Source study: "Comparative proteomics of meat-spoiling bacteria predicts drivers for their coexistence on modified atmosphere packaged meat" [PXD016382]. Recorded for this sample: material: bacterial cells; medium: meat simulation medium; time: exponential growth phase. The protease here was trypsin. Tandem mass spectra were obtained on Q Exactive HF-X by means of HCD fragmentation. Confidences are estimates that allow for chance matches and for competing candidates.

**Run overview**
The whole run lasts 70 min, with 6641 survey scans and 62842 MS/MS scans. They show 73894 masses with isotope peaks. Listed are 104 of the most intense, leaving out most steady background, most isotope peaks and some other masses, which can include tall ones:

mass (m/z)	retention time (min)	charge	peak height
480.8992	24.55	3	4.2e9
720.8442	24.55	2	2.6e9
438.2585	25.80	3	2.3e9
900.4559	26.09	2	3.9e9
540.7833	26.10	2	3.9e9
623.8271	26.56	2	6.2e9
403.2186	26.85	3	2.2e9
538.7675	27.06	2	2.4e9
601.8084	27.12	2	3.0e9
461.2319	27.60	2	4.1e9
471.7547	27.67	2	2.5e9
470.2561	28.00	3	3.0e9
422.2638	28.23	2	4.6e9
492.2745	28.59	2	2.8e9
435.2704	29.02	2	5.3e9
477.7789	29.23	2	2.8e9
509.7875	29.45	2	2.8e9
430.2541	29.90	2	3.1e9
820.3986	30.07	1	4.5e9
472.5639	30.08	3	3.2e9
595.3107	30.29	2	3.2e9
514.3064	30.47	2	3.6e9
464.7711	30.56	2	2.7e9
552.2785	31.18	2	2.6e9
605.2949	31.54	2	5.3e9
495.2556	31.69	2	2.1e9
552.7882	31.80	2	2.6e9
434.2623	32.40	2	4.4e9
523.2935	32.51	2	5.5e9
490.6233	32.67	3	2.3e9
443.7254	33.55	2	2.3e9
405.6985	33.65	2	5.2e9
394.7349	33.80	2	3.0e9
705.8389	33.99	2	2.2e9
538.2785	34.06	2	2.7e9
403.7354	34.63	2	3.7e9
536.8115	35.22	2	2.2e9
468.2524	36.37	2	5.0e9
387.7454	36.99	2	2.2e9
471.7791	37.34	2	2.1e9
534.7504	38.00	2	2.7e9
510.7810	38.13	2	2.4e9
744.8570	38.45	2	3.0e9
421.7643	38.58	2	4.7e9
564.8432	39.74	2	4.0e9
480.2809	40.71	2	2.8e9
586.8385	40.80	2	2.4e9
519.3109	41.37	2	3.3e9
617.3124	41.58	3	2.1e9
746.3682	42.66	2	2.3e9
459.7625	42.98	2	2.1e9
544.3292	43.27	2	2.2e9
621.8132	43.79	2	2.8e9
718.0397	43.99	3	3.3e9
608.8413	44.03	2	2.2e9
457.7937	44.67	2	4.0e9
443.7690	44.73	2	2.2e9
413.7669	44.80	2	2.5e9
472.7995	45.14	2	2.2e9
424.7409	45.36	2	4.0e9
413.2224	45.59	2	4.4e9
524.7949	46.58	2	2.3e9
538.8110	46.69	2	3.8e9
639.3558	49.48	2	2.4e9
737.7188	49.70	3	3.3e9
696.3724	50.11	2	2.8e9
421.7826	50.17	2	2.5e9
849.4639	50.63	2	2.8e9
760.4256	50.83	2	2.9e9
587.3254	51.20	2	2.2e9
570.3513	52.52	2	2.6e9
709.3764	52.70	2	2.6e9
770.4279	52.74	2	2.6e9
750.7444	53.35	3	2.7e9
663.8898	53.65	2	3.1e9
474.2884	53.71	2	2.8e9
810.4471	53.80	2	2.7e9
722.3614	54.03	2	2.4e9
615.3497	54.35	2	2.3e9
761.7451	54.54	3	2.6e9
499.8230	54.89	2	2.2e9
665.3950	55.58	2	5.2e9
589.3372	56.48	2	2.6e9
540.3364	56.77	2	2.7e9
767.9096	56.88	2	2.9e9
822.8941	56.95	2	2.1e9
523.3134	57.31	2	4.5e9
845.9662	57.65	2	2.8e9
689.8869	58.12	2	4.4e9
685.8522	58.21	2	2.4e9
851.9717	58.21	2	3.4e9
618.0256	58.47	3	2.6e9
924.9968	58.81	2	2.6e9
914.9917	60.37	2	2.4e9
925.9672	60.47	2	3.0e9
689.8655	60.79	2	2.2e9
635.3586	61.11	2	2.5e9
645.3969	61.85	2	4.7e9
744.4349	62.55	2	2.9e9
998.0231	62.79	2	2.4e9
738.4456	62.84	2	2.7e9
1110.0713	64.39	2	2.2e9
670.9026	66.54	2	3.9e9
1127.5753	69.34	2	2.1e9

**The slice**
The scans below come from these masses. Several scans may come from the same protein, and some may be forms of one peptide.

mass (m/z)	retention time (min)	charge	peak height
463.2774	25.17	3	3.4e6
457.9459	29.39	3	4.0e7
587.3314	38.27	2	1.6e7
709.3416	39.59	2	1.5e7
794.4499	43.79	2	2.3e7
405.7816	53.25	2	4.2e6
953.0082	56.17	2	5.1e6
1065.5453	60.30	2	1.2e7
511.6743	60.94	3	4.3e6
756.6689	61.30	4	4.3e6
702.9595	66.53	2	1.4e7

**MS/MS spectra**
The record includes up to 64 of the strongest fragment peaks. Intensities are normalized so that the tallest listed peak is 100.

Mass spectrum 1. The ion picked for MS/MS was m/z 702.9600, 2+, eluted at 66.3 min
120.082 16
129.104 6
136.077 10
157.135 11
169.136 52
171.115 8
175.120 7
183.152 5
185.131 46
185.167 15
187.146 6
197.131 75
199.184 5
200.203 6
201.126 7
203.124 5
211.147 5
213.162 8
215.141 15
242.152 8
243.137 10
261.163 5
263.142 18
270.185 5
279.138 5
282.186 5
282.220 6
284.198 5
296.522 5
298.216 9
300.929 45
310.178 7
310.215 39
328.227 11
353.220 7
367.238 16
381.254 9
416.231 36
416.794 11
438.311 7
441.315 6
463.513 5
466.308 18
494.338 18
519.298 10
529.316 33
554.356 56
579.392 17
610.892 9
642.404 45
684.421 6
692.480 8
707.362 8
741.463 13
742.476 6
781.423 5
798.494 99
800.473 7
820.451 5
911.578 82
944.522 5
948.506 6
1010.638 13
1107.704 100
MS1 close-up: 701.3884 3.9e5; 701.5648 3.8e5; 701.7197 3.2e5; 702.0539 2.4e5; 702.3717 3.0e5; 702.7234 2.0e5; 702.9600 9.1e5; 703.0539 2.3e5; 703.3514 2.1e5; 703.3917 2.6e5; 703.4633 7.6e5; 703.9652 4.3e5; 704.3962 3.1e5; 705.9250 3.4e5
Suggested sequence: LAIPVIGVILPGSR [high, 99%]
From: Glutamate racemase (racE, A0AAW9K1Q4)
Ion assignments: 1107.704 y11, 798.494 y8, 911.578 y9, 197.131 internal PV, 554.356 y11²⁺, 169.136 internal PV-CO, 185.131 b2, 642.404 y6, 310.215 internal IPV, 416.231 y4, 529.316 y5, 494.338 b5, 466.308 internal PVIGV, 579.392 internal PVIGVI, 367.238 internal PVIG, 185.167 internal VI-CO, 1010.638 y10, 741.463 y7, 157.135 a2, 381.254 internal AIPV, 610.892 y12²⁺, 298.216 b3, 171.115 internal IG, 213.162 internal VI, 175.120 y1, 183.152 internal IP-CO, 282.186 internal AIP, 211.147 internal IP, 270.185 internal VIG

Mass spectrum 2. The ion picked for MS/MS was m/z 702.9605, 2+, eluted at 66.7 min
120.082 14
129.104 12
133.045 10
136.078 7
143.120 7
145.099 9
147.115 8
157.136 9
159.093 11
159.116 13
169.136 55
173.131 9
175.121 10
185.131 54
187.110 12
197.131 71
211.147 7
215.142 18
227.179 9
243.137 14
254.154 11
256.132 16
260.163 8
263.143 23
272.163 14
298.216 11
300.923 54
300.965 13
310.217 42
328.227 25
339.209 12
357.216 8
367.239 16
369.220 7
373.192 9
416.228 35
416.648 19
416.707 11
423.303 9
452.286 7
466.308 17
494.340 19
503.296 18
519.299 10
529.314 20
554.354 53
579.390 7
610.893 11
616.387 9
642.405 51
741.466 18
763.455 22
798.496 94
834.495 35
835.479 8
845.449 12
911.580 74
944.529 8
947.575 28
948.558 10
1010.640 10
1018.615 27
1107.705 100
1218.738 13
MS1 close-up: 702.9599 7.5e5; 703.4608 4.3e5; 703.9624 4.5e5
Same precursor as scan 1 and at about the same time. The peaks in common include scan 1's y6, y7, y8, y9, y10, y11, y11²⁺ and y12²⁺.
Suggested sequence: LAIPVIGVILPGSR [high, 99%]
From: Glutamate racemase (racE, A0AAW9K1Q4)
Ion assignments: 1107.705 y11, 798.496 y8, 911.580 y9, 197.131 internal PV, 169.136 internal PV-CO, 185.131 b2, 554.354 y11²⁺, 642.405 y6, 310.217 internal IPV, 416.228 y4, 529.314 y5, 494.340 b5, 741.466 y7, 466.308 internal PVIGV, 367.239 internal PVIG, 298.216 b3, 610.893 y12²⁺, 1010.640 y10, 175.121 y1, 157.136 a2, 227.179 internal IL, 423.303 internal IPVI, 211.147 internal IP, 579.390 internal PVIGVI

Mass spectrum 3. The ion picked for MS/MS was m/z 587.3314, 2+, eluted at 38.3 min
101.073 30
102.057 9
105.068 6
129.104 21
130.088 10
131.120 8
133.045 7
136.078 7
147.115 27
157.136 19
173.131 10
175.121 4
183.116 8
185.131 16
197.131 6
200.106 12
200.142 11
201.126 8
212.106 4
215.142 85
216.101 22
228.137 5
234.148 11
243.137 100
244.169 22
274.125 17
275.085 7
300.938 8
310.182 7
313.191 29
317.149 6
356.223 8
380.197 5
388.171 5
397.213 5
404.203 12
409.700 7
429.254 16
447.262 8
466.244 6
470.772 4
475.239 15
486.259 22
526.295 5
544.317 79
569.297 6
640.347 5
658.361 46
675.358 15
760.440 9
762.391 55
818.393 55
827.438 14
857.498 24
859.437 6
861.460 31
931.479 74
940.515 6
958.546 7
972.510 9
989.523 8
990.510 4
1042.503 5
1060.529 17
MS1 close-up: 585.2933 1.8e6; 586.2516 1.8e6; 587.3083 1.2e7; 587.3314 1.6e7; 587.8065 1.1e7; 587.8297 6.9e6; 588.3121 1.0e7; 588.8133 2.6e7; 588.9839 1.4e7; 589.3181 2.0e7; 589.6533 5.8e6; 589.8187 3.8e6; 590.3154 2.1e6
Suggested sequence: LAQVSSLAC[+57.0215]PK [fairly high, 90%]
From: Glutamate racemase (racE, A0AAW9K1Q4)
Ion assignments: 762.391 y7, 861.460 y8, 101.073 imm(Q), 313.191 b3, 147.115 y1, 486.259 y9-H2O²⁺, 244.169 y2, 129.104 y1-H2O, 157.136 a2, 185.131 b2, 475.239 y4, 675.358 y6, 404.203 y3, 130.088 y1-NH3, 989.523 y9, 133.045 imm(C(cam)), 569.297 b6-NH3
Probably co-isolated: LELC[+57.0215]NPGGSVK (2+), giving 243.137 b2, 356.223 b3, 447.262 y5, 544.317 y6, 658.361 y7, 818.393 y8, 931.479 y9, 1060.529 y10

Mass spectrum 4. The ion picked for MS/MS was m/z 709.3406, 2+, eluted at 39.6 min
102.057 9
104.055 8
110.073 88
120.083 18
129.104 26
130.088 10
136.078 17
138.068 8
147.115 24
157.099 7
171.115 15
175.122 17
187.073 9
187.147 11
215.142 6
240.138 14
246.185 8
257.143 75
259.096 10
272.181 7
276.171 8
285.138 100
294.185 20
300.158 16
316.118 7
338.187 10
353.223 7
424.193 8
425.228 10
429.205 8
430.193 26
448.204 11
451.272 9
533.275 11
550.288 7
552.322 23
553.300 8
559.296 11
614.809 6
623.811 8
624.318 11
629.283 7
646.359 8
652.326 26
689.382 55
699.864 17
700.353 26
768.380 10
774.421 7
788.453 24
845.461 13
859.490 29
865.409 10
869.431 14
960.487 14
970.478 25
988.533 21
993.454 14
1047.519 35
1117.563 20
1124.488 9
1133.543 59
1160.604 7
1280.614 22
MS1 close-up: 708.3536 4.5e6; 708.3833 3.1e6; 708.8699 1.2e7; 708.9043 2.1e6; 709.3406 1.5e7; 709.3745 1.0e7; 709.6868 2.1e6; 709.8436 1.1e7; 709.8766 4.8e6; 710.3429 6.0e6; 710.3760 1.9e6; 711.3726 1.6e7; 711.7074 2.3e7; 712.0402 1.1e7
Suggested sequence: HFYTTGSAQMFK [high, 99%]
From: Glutamate racemase (racE, A0AAW9K1Q4)
Ion assignments: 285.138 b2, 110.073 imm(H), 257.143 a2, 1133.543 y10, 430.193 b3-H2O, 129.104 y1-H2O, 970.478 y9, 147.115 y1, 1280.614 y11, 294.185 y2, 120.083 imm(F), 136.078 imm(Y), 993.454 b9, 869.431 y8, 448.204 b3, 425.228 y3, 768.380 y7, 130.088 y1-NH3, 1124.488 b10, 276.171 y2-H2O, 104.055 imm(M), 424.193 b8-H2O²⁺
Probably co-isolated: LGEEEAVHTLYR (2+), giving 171.115 b2, 175.122 y1, 300.158 b3, 338.187 y2, 429.205 b4, 451.272 y3, 552.322 y4, 629.283 b6, 689.382 y5, 788.453 y6, 859.490 y7, 988.533 y8

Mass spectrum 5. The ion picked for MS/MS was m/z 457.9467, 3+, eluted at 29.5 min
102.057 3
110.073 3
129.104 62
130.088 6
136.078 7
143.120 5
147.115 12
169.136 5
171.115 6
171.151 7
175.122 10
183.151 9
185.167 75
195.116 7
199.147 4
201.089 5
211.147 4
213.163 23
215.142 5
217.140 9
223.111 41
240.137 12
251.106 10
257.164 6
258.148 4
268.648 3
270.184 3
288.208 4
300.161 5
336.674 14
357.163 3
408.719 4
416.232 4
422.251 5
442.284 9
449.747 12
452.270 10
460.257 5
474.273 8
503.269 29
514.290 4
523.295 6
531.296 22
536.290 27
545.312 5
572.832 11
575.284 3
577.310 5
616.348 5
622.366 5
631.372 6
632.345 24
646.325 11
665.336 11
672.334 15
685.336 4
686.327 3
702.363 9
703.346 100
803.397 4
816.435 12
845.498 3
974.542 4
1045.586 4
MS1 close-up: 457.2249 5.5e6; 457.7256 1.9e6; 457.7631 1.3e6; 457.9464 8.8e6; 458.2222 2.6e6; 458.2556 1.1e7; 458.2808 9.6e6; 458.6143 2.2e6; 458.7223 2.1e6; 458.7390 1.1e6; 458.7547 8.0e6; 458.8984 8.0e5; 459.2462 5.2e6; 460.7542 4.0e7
Suggested sequence: KVVAETLKPMQK [fairly high, 90%]
From: Glutamate racemase (racE, A0AAW9K1Q4)
Ion assignments: 129.104 y1-H2O, 503.269 y4, 147.115 y1, 572.832 y10²⁺, 452.270 parent-NH3³⁺, 523.295 y9²⁺, 130.088 y1-NH3, 257.164 y2-H2O, 631.372 y5, 622.366 y11²⁺, 1045.586 y9, 974.542 y8, 211.147 b2-NH3, 514.290 y9-H2O²⁺, 258.148 y2-NH3, 102.057 imm(E), 845.498 y7
Probably co-isolated: VLGNGAVER (2+), giving 175.122 y1, 213.163 b2, 270.184 b3, 474.273 y4, 531.296 y5, 702.363 y7

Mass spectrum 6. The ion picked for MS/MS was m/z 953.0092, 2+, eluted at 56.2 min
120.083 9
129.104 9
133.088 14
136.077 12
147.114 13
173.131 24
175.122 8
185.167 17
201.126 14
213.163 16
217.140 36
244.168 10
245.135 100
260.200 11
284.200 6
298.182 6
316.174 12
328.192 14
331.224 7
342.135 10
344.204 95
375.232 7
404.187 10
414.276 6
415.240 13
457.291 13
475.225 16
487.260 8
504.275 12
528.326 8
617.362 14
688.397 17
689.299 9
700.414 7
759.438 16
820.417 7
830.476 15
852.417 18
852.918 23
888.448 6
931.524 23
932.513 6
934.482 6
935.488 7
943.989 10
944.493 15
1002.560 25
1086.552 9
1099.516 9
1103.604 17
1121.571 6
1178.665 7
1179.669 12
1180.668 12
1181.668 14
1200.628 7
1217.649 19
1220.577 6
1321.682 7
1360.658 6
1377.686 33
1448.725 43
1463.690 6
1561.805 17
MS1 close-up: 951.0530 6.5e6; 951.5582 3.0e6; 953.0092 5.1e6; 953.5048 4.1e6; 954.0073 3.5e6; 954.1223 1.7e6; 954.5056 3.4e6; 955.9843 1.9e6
Suggested sequence: MLVIAC[+57.0215]NTATAAALEDIK [high, 99%]
From: Glutamate racemase (racE, A0AAW9K1Q4)
Ion assignments: 245.135 b2, 344.204 b3, 1448.725 y14, 217.140 a2, 1377.686 y13, 1002.560 y10, 931.524 y9, 1217.649 y12, 1103.604 y11, 688.397 y6, 185.167 internal LV-CO, 1561.805 y15, 759.438 y7, 213.163 internal LV, 830.476 y8, 944.493 parent-NH3²⁺, 617.362 y5, 457.291 b4, 147.114 y1, 504.275 y4, 260.200 y2, 943.989 parent-H2O²⁺, 129.104 y1-H2O, 528.326 b5, 1200.628 y12-NH3, 375.232 y3, 284.200 internal VIA, 1360.658 y13-NH3

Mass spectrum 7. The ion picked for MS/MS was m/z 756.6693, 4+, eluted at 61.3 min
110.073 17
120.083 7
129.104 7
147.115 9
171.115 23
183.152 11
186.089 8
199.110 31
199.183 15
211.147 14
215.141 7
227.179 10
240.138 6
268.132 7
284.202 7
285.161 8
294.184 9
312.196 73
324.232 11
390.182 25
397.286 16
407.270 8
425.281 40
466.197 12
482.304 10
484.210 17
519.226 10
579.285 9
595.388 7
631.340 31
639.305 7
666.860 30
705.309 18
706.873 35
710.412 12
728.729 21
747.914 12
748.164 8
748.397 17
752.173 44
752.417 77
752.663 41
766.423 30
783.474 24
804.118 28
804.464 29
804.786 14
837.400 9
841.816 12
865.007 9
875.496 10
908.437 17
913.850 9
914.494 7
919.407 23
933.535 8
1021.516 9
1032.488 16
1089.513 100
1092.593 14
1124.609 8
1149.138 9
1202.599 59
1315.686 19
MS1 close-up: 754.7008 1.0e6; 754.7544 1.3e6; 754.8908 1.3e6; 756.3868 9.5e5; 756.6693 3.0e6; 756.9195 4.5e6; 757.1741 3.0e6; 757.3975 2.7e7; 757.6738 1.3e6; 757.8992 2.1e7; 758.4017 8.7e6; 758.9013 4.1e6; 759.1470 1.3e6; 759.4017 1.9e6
Suggested sequence: QGVDTLILGC[+57.0215]THYPLLRPIIQNVMGSK [fairly high, 90%]
From: Glutamate racemase (racE, A0AAW9K1Q4)
Ion assignments: 752.417 parent-NH3⁴⁺, 752.173 parent-H2O⁴⁺, 752.663 parent-NH3⁴⁺ M+1, 766.423 y20³⁺, 804.118 y21³⁺, 783.474 y14²⁺, 728.729 y19³⁺, 484.210 b5-NH3, 110.073 imm(H), 397.286 internal LILG, 1092.593 y19²⁺, 841.816 y22³⁺, 324.232 internal PLL, 875.496 y23³⁺, 865.007 y15²⁺, 147.115 y1, 913.850 y24³⁺, 1149.138 y20²⁺, 186.089 b2, 933.535 y16²⁺, 285.161 b3, 129.104 y1-H2O, 284.202 internal ILG, 268.132 b3-NH3

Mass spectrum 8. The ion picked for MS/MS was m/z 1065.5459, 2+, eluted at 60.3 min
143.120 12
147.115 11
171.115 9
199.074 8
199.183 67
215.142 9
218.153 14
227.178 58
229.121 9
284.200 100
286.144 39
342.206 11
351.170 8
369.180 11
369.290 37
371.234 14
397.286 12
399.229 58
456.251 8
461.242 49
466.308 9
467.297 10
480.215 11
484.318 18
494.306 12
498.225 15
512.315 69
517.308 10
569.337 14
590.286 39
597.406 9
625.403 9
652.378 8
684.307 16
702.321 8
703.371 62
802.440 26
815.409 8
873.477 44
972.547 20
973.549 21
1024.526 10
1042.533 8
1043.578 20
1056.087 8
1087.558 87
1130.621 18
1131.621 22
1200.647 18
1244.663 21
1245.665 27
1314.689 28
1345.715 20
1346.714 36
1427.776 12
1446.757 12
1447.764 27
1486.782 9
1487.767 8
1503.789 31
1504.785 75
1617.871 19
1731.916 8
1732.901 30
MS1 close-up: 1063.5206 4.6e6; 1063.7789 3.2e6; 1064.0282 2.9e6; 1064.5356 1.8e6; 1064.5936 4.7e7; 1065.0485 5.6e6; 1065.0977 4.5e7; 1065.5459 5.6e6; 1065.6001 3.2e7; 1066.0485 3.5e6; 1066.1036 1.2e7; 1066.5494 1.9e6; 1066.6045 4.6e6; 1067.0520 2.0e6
Suggested sequence: EIGSEWLNLPDMQVEQIK at M+1 [fairly high, 90%]
From: Glutamate racemase (racE, A0AAW9K1Q4)
Ion assignments: 1087.558 y9, 1314.689 y11, 1200.647 y10, 684.307 b6-H2O, 498.225 b5-H2O, 371.234 y3-NH3, 1427.776 y12, 147.115 y1, 369.180 b4-H2O, 517.308 y4, 1024.526 b9-H2O, 215.142 a2, 702.321 b6, 815.409 b7, 1042.533 b9

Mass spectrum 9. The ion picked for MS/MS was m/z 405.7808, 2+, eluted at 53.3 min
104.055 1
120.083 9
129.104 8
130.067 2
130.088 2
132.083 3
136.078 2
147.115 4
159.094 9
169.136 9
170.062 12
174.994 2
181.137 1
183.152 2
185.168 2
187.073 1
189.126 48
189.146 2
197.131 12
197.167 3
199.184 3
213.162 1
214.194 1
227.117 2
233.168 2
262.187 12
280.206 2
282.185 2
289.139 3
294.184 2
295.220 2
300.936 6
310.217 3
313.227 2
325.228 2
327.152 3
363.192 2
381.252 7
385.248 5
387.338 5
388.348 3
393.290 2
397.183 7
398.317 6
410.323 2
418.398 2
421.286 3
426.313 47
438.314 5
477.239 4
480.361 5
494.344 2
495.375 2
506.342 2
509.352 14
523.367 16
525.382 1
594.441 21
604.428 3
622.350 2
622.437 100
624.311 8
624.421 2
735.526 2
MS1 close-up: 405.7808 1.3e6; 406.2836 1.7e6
Suggested sequence: KLAIPVIG [fairly high, 95%]
From: Glutamate racemase (racE, A0AAW9K1Q4)
Ion assignments: 622.437 b6, 189.126 y2, 426.313 b4, 594.441 a6, 523.367 b5, 262.187 b5²⁺, 197.131 internal PV, 169.136 internal PV-CO, 381.252 internal AIPV, 398.317 a4, 385.248 y4, 310.217 internal IPV, 604.428 b6-H2O, 313.227 b3, 506.342 b5-NH3, 495.375 a5, 282.185 internal AIP, 295.220 b3-H2O, 735.526 b7, 185.168 internal VI-CO, 213.162 internal VI, 214.194 a2

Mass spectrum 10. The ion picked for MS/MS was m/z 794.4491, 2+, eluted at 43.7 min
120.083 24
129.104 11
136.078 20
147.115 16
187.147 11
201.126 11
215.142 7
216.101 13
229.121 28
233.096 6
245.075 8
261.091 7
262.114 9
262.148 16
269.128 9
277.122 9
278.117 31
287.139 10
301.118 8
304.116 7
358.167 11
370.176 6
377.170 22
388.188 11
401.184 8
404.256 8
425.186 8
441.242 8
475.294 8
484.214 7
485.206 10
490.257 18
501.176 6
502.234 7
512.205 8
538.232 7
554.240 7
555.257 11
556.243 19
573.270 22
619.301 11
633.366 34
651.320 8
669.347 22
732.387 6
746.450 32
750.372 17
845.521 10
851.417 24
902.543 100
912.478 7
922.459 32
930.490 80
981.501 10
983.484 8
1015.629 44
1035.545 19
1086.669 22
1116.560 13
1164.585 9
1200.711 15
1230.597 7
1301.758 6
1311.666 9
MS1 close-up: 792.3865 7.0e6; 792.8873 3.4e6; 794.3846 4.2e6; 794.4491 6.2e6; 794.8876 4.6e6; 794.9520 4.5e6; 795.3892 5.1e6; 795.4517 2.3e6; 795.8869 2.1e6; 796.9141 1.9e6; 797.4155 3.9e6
Suggested sequence: ATNTNAIGVIGTAGTVK [high, 99%]
From: Glutamate racemase (racE, A0AAW9K1Q4)
Ion assignments: 902.543 y10, 1015.629 y11, 633.366 y7, 746.450 y8, 1086.669 y12, 573.270 b6, 556.243 b6-NH3, 147.115 y1, 1200.711 y13, 129.104 y1-H2O, 388.188 b4, 555.257 b6-H2O, 845.521 y9, 287.139 b3, 485.206 b5-NH3, 269.128 b3-H2O, 401.184 internal NTNA, 404.256 y4, 475.294 y5, 502.234 b5, 1301.758 y14, 370.176 b4-H2O
Probably co-isolated: YNFELATGSSAAETK (2+), giving 278.117 b2, 425.186 b3, 750.372 y8, 851.417 y9, 922.459 y10, 1035.545 y11, 1164.585 y12, 1311.666 y13

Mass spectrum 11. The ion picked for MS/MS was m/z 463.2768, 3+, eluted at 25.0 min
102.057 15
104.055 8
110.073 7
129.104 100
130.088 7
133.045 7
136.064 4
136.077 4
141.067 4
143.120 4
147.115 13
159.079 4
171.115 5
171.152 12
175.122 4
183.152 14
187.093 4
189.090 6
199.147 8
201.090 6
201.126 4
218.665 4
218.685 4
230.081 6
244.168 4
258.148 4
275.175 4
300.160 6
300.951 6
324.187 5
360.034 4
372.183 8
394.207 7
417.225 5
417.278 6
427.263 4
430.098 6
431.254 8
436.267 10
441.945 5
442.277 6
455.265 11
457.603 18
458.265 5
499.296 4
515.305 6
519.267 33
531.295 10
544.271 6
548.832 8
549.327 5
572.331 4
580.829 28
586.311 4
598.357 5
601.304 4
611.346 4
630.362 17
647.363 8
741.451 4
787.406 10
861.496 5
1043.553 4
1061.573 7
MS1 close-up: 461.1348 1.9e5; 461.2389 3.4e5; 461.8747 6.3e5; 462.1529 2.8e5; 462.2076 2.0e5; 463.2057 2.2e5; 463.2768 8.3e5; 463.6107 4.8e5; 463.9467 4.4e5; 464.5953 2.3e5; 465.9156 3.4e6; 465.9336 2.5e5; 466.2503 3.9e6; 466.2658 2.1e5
Against scan 5, the neutral mass is about 15.99 Da heavier. Recurring here: scan 5's y1. Shifted by that mass, divided by the ion's charge: scan 5's y4 to 519.267, y5 to 647.363, y7 to 861.496, y9 to 1061.573, y9²⁺ to 531.295.
Suggested sequence: KVVAETLKPM[+15.9949]QK [high, 99%]
From: Glutamate racemase (racE, A0AAW9K1Q4)
Ion assignments: 129.104 y1-H2O, 519.267 y4, 580.829 y10²⁺, 457.603 parent-NH3³⁺, 630.362 y11²⁺, 102.057 imm(E), 147.115 y1, 455.265 y4-CH4SO, 531.295 y9²⁺, 647.363 y5, 431.254 y7²⁺, 104.055 imm(M), 548.832 y10-CH4SO²⁺, 130.088 y1-NH3, 1061.573 y9, 300.160 internal VAE, 442.277 parent-CH4SO³⁺ M+1, 324.187 y5²⁺, 441.945 parent-CH4SO³⁺, 861.496 y7, 258.148 y2-NH3, 499.296 y9-CH4SO²⁺, 275.175 y2, 611.346 b6-NH3

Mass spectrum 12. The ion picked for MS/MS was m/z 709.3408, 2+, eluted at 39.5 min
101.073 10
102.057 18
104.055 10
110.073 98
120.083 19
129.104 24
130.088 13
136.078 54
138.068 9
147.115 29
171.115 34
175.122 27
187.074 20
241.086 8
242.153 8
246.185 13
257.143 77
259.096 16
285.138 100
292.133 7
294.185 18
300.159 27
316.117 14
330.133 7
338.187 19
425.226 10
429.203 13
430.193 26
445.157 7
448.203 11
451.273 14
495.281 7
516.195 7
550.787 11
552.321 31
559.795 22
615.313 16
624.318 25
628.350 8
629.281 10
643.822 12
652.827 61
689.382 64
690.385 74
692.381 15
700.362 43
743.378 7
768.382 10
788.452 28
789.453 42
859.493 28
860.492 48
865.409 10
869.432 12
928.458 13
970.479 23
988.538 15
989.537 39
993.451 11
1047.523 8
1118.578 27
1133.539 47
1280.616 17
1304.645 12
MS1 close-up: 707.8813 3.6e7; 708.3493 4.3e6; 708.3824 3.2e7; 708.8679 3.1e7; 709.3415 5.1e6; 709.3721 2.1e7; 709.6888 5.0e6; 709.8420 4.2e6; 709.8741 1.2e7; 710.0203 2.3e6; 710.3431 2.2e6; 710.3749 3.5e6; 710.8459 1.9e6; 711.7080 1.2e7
Same precursor as scan 4 and at about the same time. Shared peaks include that scan's y1, y2, y3, y7, y8, y9, y10 and y11.
Suggested sequence: HFYTTGSAQMFK [high, 99%]
From: Glutamate racemase (racE, A0AAW9K1Q4)
Ion assignments: 285.138 b2, 110.073 imm(H), 257.143 a2, 136.078 imm(Y), 1133.539 y10, 147.115 y1, 430.193 b3-H2O, 129.104 y1-H2O, 970.479 y9, 120.083 imm(F), 294.185 y2, 1280.616 y11, 130.088 y1-NH3, 869.432 y8, 448.203 b3, 993.451 b9, 104.055 imm(M), 768.382 y7, 425.226 y3, 101.073 imm(Q)
Probably co-isolated: LGEEEAVHTLYR (2+), giving 171.115 b2, 175.122 y1, 300.159 b3, 338.187 y2, 429.203 b4, 451.273 y3, 552.321 y4, 629.281 b6, 689.382 y5, 788.452 y6, 859.493 y7, 988.538 y8

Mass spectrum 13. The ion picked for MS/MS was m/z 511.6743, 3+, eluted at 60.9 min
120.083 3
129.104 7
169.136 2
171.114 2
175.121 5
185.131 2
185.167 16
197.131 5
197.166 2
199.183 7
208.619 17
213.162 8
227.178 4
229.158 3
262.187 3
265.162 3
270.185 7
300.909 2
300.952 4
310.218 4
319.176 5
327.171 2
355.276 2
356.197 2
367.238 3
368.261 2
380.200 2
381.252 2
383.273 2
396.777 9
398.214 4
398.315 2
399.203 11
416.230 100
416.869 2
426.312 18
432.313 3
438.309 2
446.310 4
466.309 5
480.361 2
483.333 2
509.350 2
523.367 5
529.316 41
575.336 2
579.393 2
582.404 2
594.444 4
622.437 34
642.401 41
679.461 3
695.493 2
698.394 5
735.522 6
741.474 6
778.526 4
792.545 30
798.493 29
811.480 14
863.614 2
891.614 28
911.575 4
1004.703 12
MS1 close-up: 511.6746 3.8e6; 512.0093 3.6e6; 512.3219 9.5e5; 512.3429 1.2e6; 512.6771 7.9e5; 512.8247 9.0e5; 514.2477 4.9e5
Compared with scan 2, the neutral mass is about 128.09 Da heavier. Recurring here: that scan's y1, y4, y5, y6, y7, y8 and y9. Moved by the same mass: that scan's b3 to 426.312 (b4 here), b5 to 622.437 (b6 here).
Suggested sequence: KLAIPVIGVILPGSR [high, 99%]
From: Glutamate racemase (racE, A0AAW9K1Q4)
Ion assignments: 416.230 y4, 642.401 y6, 529.316 y5, 622.437 b6, 792.545 b8, 798.493 y8, 891.614 b9, 426.312 b4, 208.619 y4²⁺, 185.167 internal VI-CO, 1004.703 b10, 399.203 y4-NH3, 396.777 b8²⁺, 213.162 internal VI, 199.183 internal IL-CO, 270.185 internal VIG, 741.474 y7, 735.522 b7, 175.121 y1, 319.176 y3, 197.131 internal PV, 523.367 b5, 466.309 internal PVIGV, 446.310 b9²⁺, 911.575 y9, 227.178 internal IL, 310.218 internal IPV, 594.444 a6, 262.187 b5²⁺, 367.238 internal PVIG, 265.162 y5²⁺, 169.136 internal PV-CO, 368.261 b7²⁺, 579.393 internal PVIGVI, 171.114 internal IG, 383.273 internal IGVI, 185.131 internal LA, 398.315 a4, 381.252 internal AIPV, 863.614 a9

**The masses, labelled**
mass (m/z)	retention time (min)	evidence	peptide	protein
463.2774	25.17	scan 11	KVVAETLKPM[+15.9949]QK	racE
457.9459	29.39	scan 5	KVVAETLKPMQK	racE
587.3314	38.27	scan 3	LAQVSSLAC[+57.0215]PK	racE
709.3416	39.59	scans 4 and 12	HFYTTGSAQMFK	racE
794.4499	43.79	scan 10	ATNTNAIGVIGTAGTVK	racE
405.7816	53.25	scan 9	KLAIPVIG	racE
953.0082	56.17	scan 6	MLVIAC[+57.0215]NTATAAALEDIK	racE
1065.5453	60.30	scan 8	EIGSEWLNLPDMQVEQIK at M+1	racE
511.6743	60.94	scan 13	KLAIPVIGVILPGSR	racE
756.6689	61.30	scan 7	QGVDTLILGC[+57.0215]THYPLLRPIIQNVMGSK	racE
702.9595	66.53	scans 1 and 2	LAIPVIGVILPGSR	racE

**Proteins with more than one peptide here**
- Scans 1, 2, 3, 4, 5, 6, 7, 8, 9, 10, 11, 12 and 13: 10 peptides of Glutamate racemase (racE, A0AAW9K1Q4). These scans cover residues 68-85, 87-101, 106-122, 136-146, 163-201 and 237-266 of its 270 residues.